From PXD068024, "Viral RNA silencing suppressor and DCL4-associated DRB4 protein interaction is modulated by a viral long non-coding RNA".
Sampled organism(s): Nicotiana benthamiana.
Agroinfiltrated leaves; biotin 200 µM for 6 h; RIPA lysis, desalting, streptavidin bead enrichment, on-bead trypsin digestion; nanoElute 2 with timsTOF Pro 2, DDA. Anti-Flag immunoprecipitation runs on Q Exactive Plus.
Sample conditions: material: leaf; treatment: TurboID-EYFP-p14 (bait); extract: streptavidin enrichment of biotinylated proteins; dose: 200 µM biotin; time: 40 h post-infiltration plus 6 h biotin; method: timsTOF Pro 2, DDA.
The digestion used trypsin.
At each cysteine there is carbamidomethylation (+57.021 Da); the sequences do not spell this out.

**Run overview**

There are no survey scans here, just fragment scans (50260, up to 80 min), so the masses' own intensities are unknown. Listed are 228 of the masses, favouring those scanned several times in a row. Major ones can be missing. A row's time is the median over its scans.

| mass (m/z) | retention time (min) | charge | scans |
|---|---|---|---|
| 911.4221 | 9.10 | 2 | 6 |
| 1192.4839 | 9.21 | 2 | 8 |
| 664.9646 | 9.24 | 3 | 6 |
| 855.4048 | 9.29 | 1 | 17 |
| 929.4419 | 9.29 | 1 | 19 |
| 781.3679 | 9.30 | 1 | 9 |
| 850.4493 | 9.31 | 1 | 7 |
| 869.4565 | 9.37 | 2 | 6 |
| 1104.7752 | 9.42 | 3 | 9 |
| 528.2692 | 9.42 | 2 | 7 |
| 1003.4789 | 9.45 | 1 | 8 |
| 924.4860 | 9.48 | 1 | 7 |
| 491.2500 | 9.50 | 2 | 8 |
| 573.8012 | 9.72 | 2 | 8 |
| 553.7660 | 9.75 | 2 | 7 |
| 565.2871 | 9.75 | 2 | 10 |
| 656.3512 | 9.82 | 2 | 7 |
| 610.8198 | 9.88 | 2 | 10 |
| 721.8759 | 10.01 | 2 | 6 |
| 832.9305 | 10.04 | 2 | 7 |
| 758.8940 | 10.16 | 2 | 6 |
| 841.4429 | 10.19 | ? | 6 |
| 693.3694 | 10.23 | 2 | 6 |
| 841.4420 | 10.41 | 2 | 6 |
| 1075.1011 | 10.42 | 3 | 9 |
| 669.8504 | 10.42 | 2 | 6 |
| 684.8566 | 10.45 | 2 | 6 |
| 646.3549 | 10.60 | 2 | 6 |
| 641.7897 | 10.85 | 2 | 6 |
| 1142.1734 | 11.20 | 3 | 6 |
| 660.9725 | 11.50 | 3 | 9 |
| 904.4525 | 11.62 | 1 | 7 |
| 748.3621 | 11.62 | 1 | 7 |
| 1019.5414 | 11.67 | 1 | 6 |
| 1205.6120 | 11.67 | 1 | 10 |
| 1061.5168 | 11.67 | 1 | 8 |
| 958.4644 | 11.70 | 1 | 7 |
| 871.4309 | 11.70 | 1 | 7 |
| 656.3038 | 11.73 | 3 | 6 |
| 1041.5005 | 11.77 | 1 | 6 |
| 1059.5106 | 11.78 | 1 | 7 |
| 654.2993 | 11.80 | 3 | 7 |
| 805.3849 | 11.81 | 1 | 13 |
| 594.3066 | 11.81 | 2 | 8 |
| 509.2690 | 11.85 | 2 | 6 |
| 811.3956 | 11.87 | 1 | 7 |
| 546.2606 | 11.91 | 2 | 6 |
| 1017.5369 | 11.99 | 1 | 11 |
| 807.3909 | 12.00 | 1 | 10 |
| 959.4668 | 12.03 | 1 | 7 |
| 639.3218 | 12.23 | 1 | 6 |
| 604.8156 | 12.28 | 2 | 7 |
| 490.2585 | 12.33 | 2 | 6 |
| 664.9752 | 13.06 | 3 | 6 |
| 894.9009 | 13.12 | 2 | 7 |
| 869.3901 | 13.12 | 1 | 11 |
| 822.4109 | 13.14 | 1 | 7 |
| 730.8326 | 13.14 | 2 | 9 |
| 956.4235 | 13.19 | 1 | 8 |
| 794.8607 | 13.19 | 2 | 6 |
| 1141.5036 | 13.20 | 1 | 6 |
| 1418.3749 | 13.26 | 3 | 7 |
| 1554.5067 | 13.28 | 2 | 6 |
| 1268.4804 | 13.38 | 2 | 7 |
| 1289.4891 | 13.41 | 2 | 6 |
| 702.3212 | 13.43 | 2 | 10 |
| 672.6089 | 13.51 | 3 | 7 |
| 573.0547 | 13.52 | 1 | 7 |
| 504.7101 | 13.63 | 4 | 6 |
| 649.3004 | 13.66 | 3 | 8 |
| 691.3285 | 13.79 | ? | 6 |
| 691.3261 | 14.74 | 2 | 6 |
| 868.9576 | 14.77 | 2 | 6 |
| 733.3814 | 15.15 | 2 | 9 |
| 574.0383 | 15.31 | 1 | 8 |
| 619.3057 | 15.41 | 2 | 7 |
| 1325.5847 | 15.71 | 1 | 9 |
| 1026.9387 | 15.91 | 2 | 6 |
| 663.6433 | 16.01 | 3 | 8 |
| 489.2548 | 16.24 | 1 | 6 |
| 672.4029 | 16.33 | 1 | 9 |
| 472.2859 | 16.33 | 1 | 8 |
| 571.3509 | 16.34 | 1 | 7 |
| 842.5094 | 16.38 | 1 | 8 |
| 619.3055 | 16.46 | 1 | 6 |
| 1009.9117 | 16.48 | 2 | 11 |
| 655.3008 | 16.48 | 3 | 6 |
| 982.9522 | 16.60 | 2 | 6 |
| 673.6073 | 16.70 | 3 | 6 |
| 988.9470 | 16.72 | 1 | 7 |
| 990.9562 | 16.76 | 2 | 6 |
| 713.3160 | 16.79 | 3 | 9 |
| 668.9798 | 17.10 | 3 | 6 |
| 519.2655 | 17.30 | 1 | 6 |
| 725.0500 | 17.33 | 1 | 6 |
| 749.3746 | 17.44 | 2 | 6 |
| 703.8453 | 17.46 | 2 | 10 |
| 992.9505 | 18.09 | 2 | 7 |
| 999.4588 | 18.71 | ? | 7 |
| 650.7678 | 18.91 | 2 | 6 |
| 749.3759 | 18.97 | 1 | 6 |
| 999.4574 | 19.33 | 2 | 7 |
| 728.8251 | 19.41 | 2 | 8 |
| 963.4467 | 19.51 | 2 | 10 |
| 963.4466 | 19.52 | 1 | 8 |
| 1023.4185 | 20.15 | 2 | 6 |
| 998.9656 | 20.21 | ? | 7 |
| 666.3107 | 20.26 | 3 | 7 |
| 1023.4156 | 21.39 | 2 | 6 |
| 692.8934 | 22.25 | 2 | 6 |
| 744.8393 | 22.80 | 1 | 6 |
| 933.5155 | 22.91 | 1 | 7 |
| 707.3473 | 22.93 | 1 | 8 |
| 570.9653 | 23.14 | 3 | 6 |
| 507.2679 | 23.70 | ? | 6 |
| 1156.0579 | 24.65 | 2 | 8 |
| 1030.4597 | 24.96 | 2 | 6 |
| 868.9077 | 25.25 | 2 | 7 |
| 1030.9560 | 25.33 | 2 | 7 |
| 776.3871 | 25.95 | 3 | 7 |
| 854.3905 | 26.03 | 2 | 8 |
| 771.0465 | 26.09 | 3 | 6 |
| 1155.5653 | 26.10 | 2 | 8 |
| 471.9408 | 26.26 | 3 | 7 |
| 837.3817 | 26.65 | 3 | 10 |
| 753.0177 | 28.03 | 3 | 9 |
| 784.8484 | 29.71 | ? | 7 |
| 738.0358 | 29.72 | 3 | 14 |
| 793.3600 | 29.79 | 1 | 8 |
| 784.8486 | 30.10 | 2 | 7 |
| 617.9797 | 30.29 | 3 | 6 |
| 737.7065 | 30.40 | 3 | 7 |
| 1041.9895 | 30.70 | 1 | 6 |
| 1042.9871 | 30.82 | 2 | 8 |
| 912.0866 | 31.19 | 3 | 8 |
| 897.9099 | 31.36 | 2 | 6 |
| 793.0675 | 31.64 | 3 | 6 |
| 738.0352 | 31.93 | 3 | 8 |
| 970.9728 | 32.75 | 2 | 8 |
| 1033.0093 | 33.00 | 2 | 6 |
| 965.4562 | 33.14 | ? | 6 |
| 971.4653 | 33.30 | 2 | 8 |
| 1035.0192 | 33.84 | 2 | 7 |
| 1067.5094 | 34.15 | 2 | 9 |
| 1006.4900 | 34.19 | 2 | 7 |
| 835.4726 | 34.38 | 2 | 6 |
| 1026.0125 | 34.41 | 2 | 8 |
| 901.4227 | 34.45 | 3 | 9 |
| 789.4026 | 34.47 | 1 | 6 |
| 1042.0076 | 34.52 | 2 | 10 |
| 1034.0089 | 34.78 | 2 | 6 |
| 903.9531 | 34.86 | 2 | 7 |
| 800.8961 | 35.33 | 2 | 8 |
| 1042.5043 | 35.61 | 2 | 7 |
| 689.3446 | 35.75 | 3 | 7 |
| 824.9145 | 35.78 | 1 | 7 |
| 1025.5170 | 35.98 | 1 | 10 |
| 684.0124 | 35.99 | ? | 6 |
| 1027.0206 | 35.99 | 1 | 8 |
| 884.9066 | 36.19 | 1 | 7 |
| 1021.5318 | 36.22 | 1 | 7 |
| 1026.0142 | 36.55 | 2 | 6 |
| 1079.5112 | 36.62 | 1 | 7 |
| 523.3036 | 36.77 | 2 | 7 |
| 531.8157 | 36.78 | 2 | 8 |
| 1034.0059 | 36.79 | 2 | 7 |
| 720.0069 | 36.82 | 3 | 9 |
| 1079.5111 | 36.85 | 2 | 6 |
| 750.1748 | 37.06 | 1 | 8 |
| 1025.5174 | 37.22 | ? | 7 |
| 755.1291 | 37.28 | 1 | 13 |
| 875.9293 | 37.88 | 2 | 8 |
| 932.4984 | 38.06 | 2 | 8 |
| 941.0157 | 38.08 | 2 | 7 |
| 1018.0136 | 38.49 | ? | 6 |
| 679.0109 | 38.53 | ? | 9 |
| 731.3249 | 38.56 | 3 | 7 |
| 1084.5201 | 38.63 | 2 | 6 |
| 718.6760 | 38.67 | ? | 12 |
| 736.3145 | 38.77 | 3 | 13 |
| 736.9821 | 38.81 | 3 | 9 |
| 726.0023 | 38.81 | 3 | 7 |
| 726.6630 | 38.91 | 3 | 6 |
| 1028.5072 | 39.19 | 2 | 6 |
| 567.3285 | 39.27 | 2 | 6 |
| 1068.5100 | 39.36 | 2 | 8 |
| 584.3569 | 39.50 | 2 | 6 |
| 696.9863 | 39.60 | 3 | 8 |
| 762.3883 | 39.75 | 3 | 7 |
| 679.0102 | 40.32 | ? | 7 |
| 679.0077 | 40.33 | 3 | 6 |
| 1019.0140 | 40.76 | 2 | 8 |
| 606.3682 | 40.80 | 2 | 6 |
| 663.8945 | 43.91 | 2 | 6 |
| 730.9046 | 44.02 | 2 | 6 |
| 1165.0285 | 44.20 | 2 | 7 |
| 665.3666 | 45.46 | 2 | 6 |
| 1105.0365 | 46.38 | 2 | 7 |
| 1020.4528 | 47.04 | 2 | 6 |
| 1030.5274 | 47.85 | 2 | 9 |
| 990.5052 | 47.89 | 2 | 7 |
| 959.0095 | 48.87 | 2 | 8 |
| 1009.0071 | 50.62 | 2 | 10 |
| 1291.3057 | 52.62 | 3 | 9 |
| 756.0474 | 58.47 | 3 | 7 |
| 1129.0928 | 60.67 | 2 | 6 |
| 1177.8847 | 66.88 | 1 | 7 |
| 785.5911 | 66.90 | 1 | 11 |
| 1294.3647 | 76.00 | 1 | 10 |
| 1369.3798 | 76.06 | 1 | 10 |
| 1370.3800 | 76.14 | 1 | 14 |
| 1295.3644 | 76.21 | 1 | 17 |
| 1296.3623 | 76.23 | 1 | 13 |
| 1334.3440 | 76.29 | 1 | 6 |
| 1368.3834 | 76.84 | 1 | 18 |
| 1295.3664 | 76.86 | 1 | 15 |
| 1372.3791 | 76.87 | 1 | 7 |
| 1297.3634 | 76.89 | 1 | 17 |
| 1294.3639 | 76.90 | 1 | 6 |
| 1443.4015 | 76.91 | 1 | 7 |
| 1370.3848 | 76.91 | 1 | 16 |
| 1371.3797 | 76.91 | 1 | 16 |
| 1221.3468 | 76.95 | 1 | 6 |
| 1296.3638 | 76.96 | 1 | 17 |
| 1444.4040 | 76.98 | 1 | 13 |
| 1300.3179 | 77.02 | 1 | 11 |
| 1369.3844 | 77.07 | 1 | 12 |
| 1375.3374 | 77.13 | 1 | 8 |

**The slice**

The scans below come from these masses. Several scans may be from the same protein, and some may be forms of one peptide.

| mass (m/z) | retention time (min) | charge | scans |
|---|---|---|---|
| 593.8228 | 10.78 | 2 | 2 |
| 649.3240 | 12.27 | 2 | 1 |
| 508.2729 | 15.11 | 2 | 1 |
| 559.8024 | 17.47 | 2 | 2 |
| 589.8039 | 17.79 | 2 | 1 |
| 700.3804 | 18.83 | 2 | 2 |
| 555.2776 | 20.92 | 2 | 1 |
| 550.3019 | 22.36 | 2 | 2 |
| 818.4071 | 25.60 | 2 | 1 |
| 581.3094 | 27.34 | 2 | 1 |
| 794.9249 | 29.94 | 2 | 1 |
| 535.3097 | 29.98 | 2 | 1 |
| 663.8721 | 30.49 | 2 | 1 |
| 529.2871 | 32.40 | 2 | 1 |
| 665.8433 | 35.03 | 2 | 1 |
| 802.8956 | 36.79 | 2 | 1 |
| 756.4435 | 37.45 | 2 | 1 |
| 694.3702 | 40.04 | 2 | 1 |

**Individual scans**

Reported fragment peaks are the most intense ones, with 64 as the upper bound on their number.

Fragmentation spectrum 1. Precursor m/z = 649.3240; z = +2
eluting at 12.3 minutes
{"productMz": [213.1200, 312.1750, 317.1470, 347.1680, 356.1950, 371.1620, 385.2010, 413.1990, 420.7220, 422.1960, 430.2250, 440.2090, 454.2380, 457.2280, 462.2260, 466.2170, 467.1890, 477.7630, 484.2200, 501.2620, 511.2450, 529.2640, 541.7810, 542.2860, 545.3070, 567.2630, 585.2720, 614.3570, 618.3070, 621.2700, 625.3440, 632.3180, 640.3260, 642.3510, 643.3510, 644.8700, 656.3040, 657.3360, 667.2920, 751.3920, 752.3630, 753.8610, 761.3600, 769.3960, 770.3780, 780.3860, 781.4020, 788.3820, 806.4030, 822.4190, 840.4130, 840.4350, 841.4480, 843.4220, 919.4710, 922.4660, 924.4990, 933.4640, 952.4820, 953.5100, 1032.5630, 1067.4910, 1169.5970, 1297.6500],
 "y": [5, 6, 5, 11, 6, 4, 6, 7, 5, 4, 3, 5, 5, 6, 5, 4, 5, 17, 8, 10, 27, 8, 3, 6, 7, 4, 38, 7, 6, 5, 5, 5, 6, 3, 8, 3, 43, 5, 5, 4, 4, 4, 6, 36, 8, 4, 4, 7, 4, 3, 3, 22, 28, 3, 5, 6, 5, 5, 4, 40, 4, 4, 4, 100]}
Interpretation: GSAELAIATHN(deam)GR
Probability: 0.90
From: Oligouridylate-binding protein 1B-like (LOC104249672, A0A1U7Z0K9, Nicotiana sylvestris)
Fragment annotation: y(3) 347.17; y(7)++ 385.20; y(8)++ 420.72; b(5)-H2O 440.21; y(4)-H2O 466.22; y(4) 484.22; b(6)-H2O 511.25; b(6) 529.26; y(10)++ 541.78; y(5)-H2O 567.26; y(5) 585.27; precursor-H2O++ 640.33; b(7) 642.35; y(6) 656.30; y(7)-H2O 751.39; y(7)-NH3 752.36; y(7) 769.40; y(8)-H2O 822.42; y(8) 840.44; b(10)-H2O 933.46; y(9) 953.51; precursor 1297.65

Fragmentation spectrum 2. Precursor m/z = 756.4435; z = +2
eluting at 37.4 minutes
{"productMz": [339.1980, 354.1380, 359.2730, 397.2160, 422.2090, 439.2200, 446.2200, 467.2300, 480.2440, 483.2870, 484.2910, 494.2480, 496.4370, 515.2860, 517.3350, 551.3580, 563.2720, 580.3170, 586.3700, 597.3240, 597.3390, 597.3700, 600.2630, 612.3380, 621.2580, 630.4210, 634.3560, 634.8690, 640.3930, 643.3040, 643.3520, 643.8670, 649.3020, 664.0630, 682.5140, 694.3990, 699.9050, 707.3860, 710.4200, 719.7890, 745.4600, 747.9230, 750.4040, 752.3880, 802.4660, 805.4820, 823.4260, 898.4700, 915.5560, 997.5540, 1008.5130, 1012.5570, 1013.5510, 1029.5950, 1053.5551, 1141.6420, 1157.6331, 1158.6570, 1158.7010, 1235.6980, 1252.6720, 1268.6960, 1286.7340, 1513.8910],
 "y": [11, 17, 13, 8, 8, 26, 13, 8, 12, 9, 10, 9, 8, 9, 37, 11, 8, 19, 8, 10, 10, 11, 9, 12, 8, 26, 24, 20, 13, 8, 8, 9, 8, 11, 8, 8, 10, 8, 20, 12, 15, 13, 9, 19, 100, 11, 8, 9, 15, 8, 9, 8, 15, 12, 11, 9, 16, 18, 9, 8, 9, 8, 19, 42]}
Interpretation: LIQQNLGDISAVLK
Probability: 0.99
From: Uncharacterized protein LOC104210448 (LOC104210448, A0A1U7UY30, Nicotiana sylvestris)
Fragment annotation: b(4) 483.29; y(5) 517.34; b(5)-NH3 580.32; b(5) 597.34; y(6) 630.42; y(12)-H2O++ 634.36; y(12)++ 643.35; y(13)++ 699.91; b(6) 710.42; y(7) 745.46; precursor-NH3++ 747.92; b(7)-NH3 750.40; y(8) 802.47; y(9) 915.56; y(10)-NH3 1012.56; y(10) 1029.60; y(11) 1157.63; b(12) 1252.67; y(12)-NH3 1268.70

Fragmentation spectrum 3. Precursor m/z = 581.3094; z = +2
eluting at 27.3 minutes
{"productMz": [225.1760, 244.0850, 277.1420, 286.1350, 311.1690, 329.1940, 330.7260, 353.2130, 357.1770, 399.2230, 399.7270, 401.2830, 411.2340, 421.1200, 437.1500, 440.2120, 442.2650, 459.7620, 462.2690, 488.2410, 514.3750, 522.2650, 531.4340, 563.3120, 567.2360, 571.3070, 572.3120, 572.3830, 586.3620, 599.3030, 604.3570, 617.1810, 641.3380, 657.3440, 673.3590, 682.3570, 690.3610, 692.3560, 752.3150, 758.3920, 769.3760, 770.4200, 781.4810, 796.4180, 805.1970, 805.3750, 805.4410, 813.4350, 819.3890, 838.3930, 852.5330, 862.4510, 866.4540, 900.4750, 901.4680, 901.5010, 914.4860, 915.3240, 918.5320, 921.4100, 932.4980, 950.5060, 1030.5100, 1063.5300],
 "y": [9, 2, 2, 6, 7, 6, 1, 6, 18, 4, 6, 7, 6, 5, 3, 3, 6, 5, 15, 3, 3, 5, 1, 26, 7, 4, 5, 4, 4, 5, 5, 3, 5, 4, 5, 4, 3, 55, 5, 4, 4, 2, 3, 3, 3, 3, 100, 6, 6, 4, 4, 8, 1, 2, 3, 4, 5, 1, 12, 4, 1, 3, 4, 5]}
Interpretation: GDAILETLSSR
Probability: 0.99
From: Uncharacterized protein LOC104213927 (LOC104213927, A0A1U7V5Y1, Nicotiana sylvestris)
Fragment annotation: b(4) 357.18; y(8)++ 459.76; y(4) 462.27; y(5) 563.31; a(6) 571.31; precursor-H2O++ 572.31; b(6) 599.30; y(6) 692.36; y(7) 805.44; b(8) 813.44; b(9) 900.48; y(8)-NH3 901.50; y(8) 918.53

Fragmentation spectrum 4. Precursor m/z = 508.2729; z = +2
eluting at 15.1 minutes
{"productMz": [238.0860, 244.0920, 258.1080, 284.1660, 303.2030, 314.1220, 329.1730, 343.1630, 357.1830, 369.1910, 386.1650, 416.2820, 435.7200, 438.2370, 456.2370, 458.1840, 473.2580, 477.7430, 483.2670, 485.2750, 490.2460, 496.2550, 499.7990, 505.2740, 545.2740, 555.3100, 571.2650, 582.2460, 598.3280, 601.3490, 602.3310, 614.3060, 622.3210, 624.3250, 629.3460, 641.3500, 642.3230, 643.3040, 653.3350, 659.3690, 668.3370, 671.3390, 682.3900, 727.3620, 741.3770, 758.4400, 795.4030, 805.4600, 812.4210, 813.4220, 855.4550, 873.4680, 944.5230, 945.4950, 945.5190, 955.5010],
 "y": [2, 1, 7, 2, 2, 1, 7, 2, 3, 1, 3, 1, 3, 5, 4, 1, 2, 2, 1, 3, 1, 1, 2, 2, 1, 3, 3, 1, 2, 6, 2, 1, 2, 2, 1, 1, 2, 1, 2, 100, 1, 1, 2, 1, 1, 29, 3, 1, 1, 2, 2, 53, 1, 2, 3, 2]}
Interpretation: AADVGADLVGK
Probability: 0.99
From: H(+)-exporting diphosphatase (LOC104229096, A0A1U7WJ69, Nicotiana sylvestris)
Fragment annotation: int. GAD 244.09; b(3) 258.11; y(3) 303.20; int. ADVG 343.16; b(4) 357.18; y(4) 416.28; b(7)-H2O 582.25; y(7)-H2O 641.35; y(7) 659.37; y(8) 758.44; b(9) 812.42; y(9)-H2O 855.46; y(9) 873.47; y(10) 944.52

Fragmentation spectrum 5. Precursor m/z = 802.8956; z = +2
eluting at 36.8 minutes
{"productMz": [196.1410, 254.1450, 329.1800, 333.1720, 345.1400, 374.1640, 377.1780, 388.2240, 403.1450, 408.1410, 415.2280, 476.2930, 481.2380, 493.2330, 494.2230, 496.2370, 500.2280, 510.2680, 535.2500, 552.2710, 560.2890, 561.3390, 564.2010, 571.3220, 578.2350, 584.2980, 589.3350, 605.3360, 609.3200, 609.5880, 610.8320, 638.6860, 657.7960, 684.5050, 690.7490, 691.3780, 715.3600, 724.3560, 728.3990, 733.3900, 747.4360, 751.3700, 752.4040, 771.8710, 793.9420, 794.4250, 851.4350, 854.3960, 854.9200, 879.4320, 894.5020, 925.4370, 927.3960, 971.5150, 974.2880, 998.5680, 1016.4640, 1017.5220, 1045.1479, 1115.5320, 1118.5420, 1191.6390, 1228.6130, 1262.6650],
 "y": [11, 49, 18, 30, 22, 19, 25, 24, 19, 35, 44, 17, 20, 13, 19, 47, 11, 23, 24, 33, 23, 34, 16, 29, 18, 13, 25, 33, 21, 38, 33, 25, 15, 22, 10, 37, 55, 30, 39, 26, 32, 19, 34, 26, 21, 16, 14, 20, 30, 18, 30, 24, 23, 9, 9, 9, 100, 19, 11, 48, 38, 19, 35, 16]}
Interpretation: GTAFIVYEDIYDAK
Probability: 0.99
From: Splicing factor 3B subunit 6-like protein (LOC104217821, A0A1U7VNC5, Nicotiana sylvestris)
Fragment annotation: y(3) 333.17; b(4) 377.18; int. YED 408.14; y(4) 496.24; y(8)-NH3++ 500.23; a(6) 561.34; b(6)-H2O 571.32; b(6) 589.34; y(5) 609.32; y(12)-NH3++ 715.36; y(6) 724.36; b(7) 752.40; y(8) 1016.46; y(9) 1115.53; y(10) 1228.61

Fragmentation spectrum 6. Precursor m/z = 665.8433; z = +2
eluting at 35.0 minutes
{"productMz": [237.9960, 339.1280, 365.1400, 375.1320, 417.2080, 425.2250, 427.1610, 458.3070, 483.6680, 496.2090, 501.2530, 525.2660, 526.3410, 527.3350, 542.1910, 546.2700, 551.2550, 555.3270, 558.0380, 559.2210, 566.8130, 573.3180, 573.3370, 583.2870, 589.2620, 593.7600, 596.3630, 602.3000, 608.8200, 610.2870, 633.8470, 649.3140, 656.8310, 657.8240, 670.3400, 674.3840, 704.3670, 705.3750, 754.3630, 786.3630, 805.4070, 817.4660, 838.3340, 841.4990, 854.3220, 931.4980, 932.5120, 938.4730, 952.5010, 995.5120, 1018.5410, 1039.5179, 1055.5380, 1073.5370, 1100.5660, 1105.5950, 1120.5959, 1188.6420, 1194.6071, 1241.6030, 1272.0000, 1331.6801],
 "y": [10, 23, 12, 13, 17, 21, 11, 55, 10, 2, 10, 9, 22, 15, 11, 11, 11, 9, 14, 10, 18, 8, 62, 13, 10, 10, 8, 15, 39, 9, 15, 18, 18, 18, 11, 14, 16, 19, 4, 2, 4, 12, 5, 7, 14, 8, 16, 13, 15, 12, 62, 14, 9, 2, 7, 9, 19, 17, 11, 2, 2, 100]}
Interpretation: NPTSNIMDGLLR
Probability: 0.99
From: Uncharacterized protein LOC104225093 (LOC104225093, A0A1U7WD41, Nicotiana sylvestris)
Fragment annotation: y(4) 458.31; b(5)-H2O 496.21; y(9)-NH3++ 501.25; y(5)-H2O 555.33; y(5) 573.34; y(11)++ 608.82; b(6)-NH3 610.29; precursor-H2O++ 656.83; y(6) 704.37; y(7) 817.47; y(8) 931.50; y(9) 1018.54

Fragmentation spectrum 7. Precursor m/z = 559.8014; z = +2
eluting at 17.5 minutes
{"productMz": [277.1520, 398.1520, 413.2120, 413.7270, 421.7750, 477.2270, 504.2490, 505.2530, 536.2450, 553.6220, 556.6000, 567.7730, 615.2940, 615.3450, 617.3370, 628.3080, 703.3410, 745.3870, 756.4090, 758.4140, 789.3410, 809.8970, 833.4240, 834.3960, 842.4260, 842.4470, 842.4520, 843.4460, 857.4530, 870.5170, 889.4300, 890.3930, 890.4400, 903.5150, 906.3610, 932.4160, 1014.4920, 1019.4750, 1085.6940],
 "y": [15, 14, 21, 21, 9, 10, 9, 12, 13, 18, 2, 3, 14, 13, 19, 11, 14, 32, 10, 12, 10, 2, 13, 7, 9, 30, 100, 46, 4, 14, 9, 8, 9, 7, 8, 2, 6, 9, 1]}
Interpretation: YLPQLNASGR
Probability: 0.90
From: Uncharacterized protein LOC104210448 (LOC104210448, A0A1U7UY30, Nicotiana sylvestris)
Fragment annotation: b(2) 277.15; y(8)-NH3++ 413.21; y(5) 504.25; b(5) 615.35; y(6) 617.34; y(7) 745.39; y(8) 842.45

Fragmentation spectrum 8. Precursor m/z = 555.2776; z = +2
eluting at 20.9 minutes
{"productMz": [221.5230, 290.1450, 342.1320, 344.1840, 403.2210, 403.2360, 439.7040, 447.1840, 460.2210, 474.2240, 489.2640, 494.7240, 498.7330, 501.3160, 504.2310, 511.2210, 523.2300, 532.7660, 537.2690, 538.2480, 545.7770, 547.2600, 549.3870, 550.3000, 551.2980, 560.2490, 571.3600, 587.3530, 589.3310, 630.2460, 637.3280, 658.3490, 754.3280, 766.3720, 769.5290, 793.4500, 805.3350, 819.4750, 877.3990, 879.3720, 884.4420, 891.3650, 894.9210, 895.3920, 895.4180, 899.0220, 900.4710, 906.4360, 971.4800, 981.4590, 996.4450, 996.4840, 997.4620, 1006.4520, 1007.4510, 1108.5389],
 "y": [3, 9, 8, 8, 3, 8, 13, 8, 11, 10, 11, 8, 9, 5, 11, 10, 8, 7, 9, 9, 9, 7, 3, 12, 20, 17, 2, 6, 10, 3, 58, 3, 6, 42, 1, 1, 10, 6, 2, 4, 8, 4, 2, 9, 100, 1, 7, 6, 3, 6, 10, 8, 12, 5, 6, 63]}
Interpretation: LTEESFLDR
Probability: 0.99
From: Ubiquitin carboxyl-terminal hydrolase (LOC104221930, A0A1U7WAY7, Nicotiana sylvestris)
Fragment annotation: y(2) 290.15; b(3) 344.18; y(3) 403.24; y(7)-NH3++ 439.70; y(8)++ 498.73; y(4) 550.30; b(5) 560.25; y(5) 637.33; y(6) 766.37; y(7)-H2O 877.40; y(7) 895.42; y(8) 996.45

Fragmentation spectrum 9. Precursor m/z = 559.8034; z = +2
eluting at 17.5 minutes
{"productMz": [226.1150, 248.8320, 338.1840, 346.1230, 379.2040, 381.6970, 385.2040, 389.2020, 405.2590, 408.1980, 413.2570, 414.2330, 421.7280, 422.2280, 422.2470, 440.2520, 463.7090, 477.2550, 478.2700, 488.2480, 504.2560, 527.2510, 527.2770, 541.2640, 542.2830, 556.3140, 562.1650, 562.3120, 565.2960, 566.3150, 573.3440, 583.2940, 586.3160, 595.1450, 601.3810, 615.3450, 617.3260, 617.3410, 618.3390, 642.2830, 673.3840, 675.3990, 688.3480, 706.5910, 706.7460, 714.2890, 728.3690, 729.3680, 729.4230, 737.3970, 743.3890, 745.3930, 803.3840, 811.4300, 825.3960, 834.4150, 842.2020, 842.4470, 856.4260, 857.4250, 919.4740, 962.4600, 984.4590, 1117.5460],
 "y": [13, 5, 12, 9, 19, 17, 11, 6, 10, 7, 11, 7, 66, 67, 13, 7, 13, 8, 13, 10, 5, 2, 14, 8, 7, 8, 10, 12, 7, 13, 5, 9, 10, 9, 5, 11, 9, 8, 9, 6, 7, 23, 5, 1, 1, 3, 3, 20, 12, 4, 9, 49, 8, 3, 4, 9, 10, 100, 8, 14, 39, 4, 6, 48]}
Same precursor as scan 7 and at about the same time. Recurring here: that scan's b(5), y(5), y(6), y(7) and y(8).
Interpretation: YLPQLNASGR
Probability: 0.98
From: Uncharacterized protein LOC104210448 (LOC104210448, A0A1U7UY30, Nicotiana sylvestris)
Fragment annotation: y(8)++ 421.73; y(8)++ iso1 422.23; y(9)++ 478.27; y(5) 504.26; b(5) 615.35; y(6) 617.34; y(7)-NH3 728.37; y(7) 745.39; y(8) 842.45

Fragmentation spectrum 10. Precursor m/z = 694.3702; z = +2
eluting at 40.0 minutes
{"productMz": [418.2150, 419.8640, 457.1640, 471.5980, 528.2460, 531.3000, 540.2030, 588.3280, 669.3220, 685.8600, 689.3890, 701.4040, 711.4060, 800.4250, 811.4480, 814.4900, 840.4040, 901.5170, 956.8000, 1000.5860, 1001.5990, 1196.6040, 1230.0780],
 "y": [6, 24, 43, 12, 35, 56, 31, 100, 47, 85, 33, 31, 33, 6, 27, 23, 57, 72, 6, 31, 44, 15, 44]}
Interpretation: TDGNVSLIGLWGR
Probability: 0.99
From: Uncharacterized protein LOC104225093 (LOC104225093, A0A1U7WD41, Nicotiana sylvestris)
Fragment annotation: y(3) 418.22; y(4) 531.30; y(5) 588.33; b(7)-H2O 669.32; precursor-NH3++ 685.86; y(6) 701.40; y(7) 814.49; b(9)-NH3 840.40; y(8) 901.52; y(9) 1000.59; b(12)-NH3 1196.60

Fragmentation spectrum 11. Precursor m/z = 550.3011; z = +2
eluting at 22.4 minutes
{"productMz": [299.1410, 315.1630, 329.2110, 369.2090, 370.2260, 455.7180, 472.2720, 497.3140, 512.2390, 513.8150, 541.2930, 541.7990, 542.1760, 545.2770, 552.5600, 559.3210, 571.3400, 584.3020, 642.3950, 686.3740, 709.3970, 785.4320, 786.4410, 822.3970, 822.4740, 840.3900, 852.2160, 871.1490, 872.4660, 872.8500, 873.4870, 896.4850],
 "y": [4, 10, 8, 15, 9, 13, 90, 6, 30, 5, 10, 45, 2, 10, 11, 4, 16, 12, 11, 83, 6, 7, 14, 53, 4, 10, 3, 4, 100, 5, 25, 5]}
Interpretation: QVSVDVPDIK
Probability: 0.99
From: ATP-dependent zinc metalloprotease FTSH, chloroplastic (LOC104219263, A0A1U7W0P9, Nicotiana sylvestris)
Fragment annotation: b(3) 315.16; y(4) 472.27; precursor-H2O++ 541.29; y(5) 571.34; y(7) 785.43; b(8)-H2O 822.40; y(8) 872.47

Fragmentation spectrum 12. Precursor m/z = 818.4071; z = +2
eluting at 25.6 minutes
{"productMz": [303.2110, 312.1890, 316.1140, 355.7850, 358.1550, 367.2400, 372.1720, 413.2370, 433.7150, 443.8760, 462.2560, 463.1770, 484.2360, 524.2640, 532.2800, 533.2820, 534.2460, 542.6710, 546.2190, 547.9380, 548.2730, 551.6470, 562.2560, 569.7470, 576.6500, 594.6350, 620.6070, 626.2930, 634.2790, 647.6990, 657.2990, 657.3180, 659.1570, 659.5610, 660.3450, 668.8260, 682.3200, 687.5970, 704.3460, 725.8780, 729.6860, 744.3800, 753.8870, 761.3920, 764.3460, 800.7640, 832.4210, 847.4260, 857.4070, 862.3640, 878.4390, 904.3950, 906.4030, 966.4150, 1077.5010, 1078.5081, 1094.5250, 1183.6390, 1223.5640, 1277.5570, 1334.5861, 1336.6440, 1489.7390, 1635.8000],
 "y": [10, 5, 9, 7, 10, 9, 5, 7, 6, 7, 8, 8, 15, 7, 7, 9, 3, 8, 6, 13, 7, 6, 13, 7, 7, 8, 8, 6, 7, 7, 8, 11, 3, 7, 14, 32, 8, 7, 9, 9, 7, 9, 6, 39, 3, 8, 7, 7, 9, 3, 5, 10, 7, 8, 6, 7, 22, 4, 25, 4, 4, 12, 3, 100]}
Interpretation: EGILEDFATQGGDRK
Probability: 0.99
From: Tubulin gamma chain (LOC104215386, A0A1U7V5M8, Nicotiana sylvestris)
Fragment annotation: y(2) 303.21; b(4) 413.24; b(5)-H2O 524.26; y(5) 532.28; b(6) 657.32; y(6) 660.35; y(12)++ 668.83; y(14)++ 753.89; y(7) 761.39; y(8) 832.42; b(8)-H2O 857.41; y(10)-NH3 1077.50; y(10)-NH3 iso1 1078.51; y(10) 1094.53; y(11) 1223.56; y(12) 1336.64; y(14)-NH3 1489.74; precursor 1635.80

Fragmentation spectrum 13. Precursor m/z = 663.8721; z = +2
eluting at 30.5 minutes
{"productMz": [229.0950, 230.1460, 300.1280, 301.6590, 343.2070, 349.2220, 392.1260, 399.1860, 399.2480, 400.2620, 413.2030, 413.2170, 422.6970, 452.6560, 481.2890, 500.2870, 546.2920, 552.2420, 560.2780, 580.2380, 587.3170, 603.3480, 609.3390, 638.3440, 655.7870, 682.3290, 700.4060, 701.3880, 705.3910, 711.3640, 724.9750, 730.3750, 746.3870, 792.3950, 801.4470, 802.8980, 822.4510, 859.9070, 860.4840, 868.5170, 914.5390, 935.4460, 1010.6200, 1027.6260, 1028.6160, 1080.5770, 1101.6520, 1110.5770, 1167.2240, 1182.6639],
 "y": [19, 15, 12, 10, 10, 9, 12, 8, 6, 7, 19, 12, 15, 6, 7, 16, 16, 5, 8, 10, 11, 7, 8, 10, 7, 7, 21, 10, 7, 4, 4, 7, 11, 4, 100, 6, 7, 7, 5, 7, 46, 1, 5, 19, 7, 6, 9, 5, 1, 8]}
Interpretation: NNALITISPIDR
Probability: 0.99
From: Uncharacterized protein LOC104210448 (LOC104210448, A0A1U7UY30, Nicotiana sylvestris)
Fragment annotation: b(2) 229.10; b(3) 300.13; int. SPID 413.20; b(4) 413.22; y(4) 500.29; y(5) 587.32; b(6)-H2O 609.34; y(6) 700.41; y(7) 801.45; y(8) 914.54; y(9) 1027.63

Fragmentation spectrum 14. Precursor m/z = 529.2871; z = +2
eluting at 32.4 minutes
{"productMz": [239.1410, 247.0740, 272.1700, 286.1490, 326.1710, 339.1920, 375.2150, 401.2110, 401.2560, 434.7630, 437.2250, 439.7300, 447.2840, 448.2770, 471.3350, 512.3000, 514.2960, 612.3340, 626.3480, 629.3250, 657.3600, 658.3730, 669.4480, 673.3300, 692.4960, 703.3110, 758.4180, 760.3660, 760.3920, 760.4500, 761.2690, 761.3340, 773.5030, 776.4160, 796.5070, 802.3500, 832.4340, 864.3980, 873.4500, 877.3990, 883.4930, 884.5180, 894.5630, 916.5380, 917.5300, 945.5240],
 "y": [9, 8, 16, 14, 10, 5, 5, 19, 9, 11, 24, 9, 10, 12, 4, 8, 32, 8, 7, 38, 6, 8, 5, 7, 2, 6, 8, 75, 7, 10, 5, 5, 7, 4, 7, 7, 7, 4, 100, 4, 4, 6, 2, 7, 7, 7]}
Interpretation: ALLMDLEPR
Probability: 0.99
From: Tubulin gamma chain (LOC104215386, A0A1U7V5M8, Nicotiana sylvestris)
Fragment annotation: int. MD 247.07; y(2) 272.17; y(3) 401.21; y(7)++ 437.23; y(4) 514.30; y(5) 629.33; b(6) 657.36; y(6) 760.37; y(7) 873.45

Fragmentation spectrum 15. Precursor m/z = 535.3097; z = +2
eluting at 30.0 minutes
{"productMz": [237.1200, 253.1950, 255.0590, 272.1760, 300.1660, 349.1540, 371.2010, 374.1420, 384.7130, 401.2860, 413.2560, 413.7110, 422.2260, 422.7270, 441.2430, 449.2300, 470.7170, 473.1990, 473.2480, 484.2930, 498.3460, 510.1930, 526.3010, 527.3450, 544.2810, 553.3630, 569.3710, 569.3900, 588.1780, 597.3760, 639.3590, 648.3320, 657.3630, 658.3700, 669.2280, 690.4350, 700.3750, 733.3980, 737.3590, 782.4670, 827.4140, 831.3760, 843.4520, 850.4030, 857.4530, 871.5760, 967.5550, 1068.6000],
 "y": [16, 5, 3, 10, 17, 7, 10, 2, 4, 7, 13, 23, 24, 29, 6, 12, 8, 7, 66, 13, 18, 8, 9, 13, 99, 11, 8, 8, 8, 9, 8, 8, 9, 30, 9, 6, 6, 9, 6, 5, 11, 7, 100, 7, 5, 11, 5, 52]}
Interpretation: LIWIAPSGGR
Probability: 0.90
From: Glycerol-3-phosphate acyltransferase, chloroplastic (LOC104220272, A0A1U7W450, Nicotiana sylvestris)
Fragment annotation: b(3) 413.26; y(8)-NH3++ 413.71; y(8)++ 422.23; y(5) 473.25; int. IWIA 484.29; precursor-H2O++ 526.30; y(6) 544.28; b(5) 597.38; y(7)-H2O 639.36; y(7) 657.36; y(8) 843.45

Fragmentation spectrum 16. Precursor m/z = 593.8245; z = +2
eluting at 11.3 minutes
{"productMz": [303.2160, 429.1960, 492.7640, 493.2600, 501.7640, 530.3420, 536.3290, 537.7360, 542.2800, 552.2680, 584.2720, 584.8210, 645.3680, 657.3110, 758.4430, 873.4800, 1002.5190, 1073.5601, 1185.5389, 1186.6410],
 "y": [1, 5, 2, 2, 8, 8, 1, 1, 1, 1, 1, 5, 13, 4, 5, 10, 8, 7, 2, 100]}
Interpretation: LAEDIDGAVKR
Probability: 0.99
From: ATP-dependent zinc metalloprotease FTSH, chloroplastic (LOC104219263, A0A1U7W0P9, Nicotiana sylvestris)
Fragment annotation: y(2) 303.22; b(4) 429.20; y(9)-H2O++ 492.76; y(9)-NH3++ 493.26; y(9)++ 501.76; y(5) 530.34; b(5) 542.28; precursor-H2O++ 584.82; y(6) 645.37; b(6) 657.31; y(7) 758.44; y(8) 873.48; y(9) 1002.52; y(10) 1073.56; precursor 1186.64

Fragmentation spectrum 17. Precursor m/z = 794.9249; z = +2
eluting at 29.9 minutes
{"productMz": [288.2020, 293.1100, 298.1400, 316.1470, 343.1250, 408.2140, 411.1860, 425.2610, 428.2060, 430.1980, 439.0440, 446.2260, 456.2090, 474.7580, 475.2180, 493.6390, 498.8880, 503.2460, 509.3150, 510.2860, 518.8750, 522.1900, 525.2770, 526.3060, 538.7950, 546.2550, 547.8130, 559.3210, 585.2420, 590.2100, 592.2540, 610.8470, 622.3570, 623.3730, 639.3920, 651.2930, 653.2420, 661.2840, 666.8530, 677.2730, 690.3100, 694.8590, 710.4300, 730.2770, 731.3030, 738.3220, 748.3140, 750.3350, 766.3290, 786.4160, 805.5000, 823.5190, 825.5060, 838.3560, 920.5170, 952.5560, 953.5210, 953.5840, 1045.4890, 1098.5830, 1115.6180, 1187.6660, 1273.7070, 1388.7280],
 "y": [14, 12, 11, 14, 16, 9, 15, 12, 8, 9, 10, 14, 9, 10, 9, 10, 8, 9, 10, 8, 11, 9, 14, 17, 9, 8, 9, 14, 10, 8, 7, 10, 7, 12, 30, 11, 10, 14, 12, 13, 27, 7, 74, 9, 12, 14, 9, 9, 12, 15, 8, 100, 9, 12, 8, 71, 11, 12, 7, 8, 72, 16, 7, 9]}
Interpretation: LSDSAYEIALTHIR
Probability: 0.99
From: ATP-dependent zinc metalloprotease FTSH, chloroplastic (LOC104219263, A0A1U7W0P9, Nicotiana sylvestris)
Fragment annotation: y(2) 288.20; int. YE 293.11; b(3)-H2O 298.14; b(3) 316.15; y(3) 425.26; b(5)-H2O 456.21; y(4) 526.31; y(5)-NH3 622.36; y(5) 639.39; y(12)++ 694.86; y(6) 710.43; b(7)-H2O 748.31; b(7) 766.33; precursor-NH3++ 786.42; y(7)-H2O 805.50; y(7) 823.52; y(8) 952.56; y(9)-NH3 1098.58; y(9) 1115.62; y(12) 1388.73

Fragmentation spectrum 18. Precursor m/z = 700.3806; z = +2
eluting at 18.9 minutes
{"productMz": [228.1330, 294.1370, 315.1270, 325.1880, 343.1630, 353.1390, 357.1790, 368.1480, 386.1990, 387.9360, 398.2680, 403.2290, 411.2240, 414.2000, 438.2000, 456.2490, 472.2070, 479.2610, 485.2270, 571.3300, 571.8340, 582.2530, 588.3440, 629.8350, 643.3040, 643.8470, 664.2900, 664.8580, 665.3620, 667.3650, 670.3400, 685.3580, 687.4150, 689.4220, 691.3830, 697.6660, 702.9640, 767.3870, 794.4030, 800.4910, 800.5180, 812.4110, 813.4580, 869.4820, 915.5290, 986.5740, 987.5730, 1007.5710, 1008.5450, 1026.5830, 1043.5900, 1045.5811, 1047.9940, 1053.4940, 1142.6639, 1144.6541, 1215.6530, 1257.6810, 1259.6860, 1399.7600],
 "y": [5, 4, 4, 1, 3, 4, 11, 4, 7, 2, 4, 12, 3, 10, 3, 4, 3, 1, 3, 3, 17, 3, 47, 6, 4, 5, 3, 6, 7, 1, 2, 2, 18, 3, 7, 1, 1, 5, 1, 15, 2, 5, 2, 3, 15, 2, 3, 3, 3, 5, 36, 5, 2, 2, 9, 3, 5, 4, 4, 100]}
Relative to scan 4, this peptide measures about 384.22 Da heavier. Shared peaks include scan 4's b(4) and b(9). Moved by the same mass: that scan's y(3) to 687.42 (y(6) here), y(4) to 800.49 (y(7) here), y(7) to 1043.59 (y(10) here), y(8) to 1142.66 (y(11) here), y(9) to 1257.68 (y(12) here).
Interpretation: AADVGADLVGKVER
Probability: 0.99
From: H(+)-exporting diphosphatase (LOC104229096, A0A1U7WJ69, Nicotiana sylvestris)
Fragment annotation: int. VGA 228.13; int. ADVG 343.16; b(4) 357.18; y(3)-NH3 386.20; y(3) 403.23; b(5) 414.20; b(6) 485.23; y(5)-NH3 571.33; y(11)++ 571.83; b(7)-H2O 582.25; y(5) 588.34; y(13)++ 664.86; y(13)++ iso1 665.36; y(6) 687.42; precursor-H2O++ 691.38; b(9)-H2O 794.40; y(7) 800.49; b(9) 812.41; y(8) 915.53; y(9) 986.57; y(9) iso1 987.57; y(10) 1043.59; y(11) 1142.66; y(12) 1257.68; precursor 1399.76

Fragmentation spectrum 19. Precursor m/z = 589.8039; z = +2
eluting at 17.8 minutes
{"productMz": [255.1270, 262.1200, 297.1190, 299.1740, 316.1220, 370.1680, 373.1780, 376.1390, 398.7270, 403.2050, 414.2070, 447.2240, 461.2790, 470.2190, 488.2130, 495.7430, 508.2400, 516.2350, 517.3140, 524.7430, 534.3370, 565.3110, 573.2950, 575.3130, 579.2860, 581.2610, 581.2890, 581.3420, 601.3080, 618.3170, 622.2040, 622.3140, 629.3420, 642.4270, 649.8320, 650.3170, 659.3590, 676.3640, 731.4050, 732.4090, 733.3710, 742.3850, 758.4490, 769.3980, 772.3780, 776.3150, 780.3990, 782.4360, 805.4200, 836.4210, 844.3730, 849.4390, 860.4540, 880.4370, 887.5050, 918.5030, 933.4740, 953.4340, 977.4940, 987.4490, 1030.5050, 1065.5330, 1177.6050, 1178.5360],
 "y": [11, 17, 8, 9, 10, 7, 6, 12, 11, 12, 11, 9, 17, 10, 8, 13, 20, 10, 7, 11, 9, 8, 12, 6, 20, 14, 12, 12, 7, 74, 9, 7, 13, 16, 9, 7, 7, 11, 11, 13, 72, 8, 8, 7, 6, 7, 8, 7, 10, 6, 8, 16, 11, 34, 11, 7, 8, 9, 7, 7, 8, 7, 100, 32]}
Interpretation: LGQFGTDEAIK
Probability: 0.80
Lower-ranked matches: something unlisted (confidence 0.20)
From: Uncharacterized protein LOC104210448 (LOC104210448, A0A1U7UY30, Nicotiana sylvestris), if the peptide is right
Fragment annotation: b(3) 299.17; y(9)-H2O++ 495.74; y(10)-NH3++ 524.74; y(5) 575.31; precursor-NH3++ 581.29; y(6) 676.36; y(7) 733.37; y(8) 880.44; y(10) 1065.53

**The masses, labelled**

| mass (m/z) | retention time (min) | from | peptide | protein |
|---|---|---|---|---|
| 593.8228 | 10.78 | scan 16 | LAEDIDGAVKR | ATP-dependent zinc metalloprotease FTSH, chloroplastic (A0A1U7W0P9) |
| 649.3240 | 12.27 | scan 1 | GSAELAIATHN(deam)GR | Oligouridylate-binding protein 1B-like (A0A1U7Z0K9) |
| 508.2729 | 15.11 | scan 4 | AADVGADLVGK | H(+)-exporting diphosphatase (A0A1U7WJ69) |
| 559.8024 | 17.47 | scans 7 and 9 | YLPQLNASGR | Uncharacterized protein LOC104210448 (A0A1U7UY30) |
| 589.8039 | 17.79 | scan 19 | LGQFGTDEAIK (uncertain) | Uncharacterized protein LOC104210448 (A0A1U7UY30), if the peptide is right |
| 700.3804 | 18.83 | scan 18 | AADVGADLVGKVER | H(+)-exporting diphosphatase (A0A1U7WJ69) |
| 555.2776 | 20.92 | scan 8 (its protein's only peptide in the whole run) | LTEESFLDR | Ubiquitin carboxyl-terminal hydrolase (A0A1U7WAY7) (rests on one peptide) |
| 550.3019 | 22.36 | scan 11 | QVSVDVPDIK | ATP-dependent zinc metalloprotease FTSH, chloroplastic (A0A1U7W0P9) |
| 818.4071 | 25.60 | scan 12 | EGILEDFATQGGDRK | Tubulin gamma chain (A0A1U7V5M8) |
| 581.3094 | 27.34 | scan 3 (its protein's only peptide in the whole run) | GDAILETLSSR | Uncharacterized protein LOC104213927 (A0A1U7V5Y1) (rests on one peptide) |
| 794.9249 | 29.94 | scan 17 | LSDSAYEIALTHIR | ATP-dependent zinc metalloprotease FTSH, chloroplastic (A0A1U7W0P9) |
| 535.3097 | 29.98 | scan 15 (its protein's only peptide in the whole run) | LIWIAPSGGR | Glycerol-3-phosphate acyltransferase, chloroplastic (A0A1U7W450) (rests on one peptide) |
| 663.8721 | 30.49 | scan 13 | NNALITISPIDR | Uncharacterized protein LOC104210448 (A0A1U7UY30) |
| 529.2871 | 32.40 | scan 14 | ALLMDLEPR | Tubulin gamma chain (A0A1U7V5M8) |
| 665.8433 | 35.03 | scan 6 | NPTSNIMDGLLR | Uncharacterized protein LOC104225093 (A0A1U7WD41) |
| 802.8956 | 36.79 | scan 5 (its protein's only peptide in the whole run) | GTAFIVYEDIYDAK | Splicing factor 3B subunit 6-like protein (A0A1U7VNC5) (rests on one peptide) |
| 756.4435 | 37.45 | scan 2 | LIQQNLGDISAVLK | Uncharacterized protein LOC104210448 (A0A1U7UY30) |
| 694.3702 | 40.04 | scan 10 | TDGNVSLIGLWGR | Uncharacterized protein LOC104225093 (A0A1U7WD41) |

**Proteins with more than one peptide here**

- Scans 2, 7, 9 and 13: 3 peptides of Uncharacterized protein LOC104210448 (LOC104210448, A0A1U7UY30, Nicotiana sylvestris). These scans cover residues 276-287, 471-480 and 645-658 of its 700 residues. Scan 19 may belong here too.
- Scans 4 and 18: 2 peptides of H(+)-exporting diphosphatase (LOC104229096, A0A1U7WJ69, Nicotiana sylvestris). These scans cover residues 251-264 of its 766 residues.
- Scans 6 and 10: 2 peptides of Uncharacterized protein LOC104225093 (LOC104225093, A0A1U7WD41, Nicotiana sylvestris). These scans cover residues 130-142 and 548-559 of its 569 residues.
- Scans 11, 16 and 17: 3 peptides of ATP-dependent zinc metalloprotease FTSH, chloroplastic (LOC104219263, A0A1U7W0P9, Nicotiana sylvestris). These scans cover residues 395-404 and 619-643 of its 693 residues.
- Scans 12 and 14: 2 peptides of Tubulin gamma chain (LOC104215386, A0A1U7V5M8, Nicotiana sylvestris). These scans cover residues 34-48 and 64-72 of its 474 residues.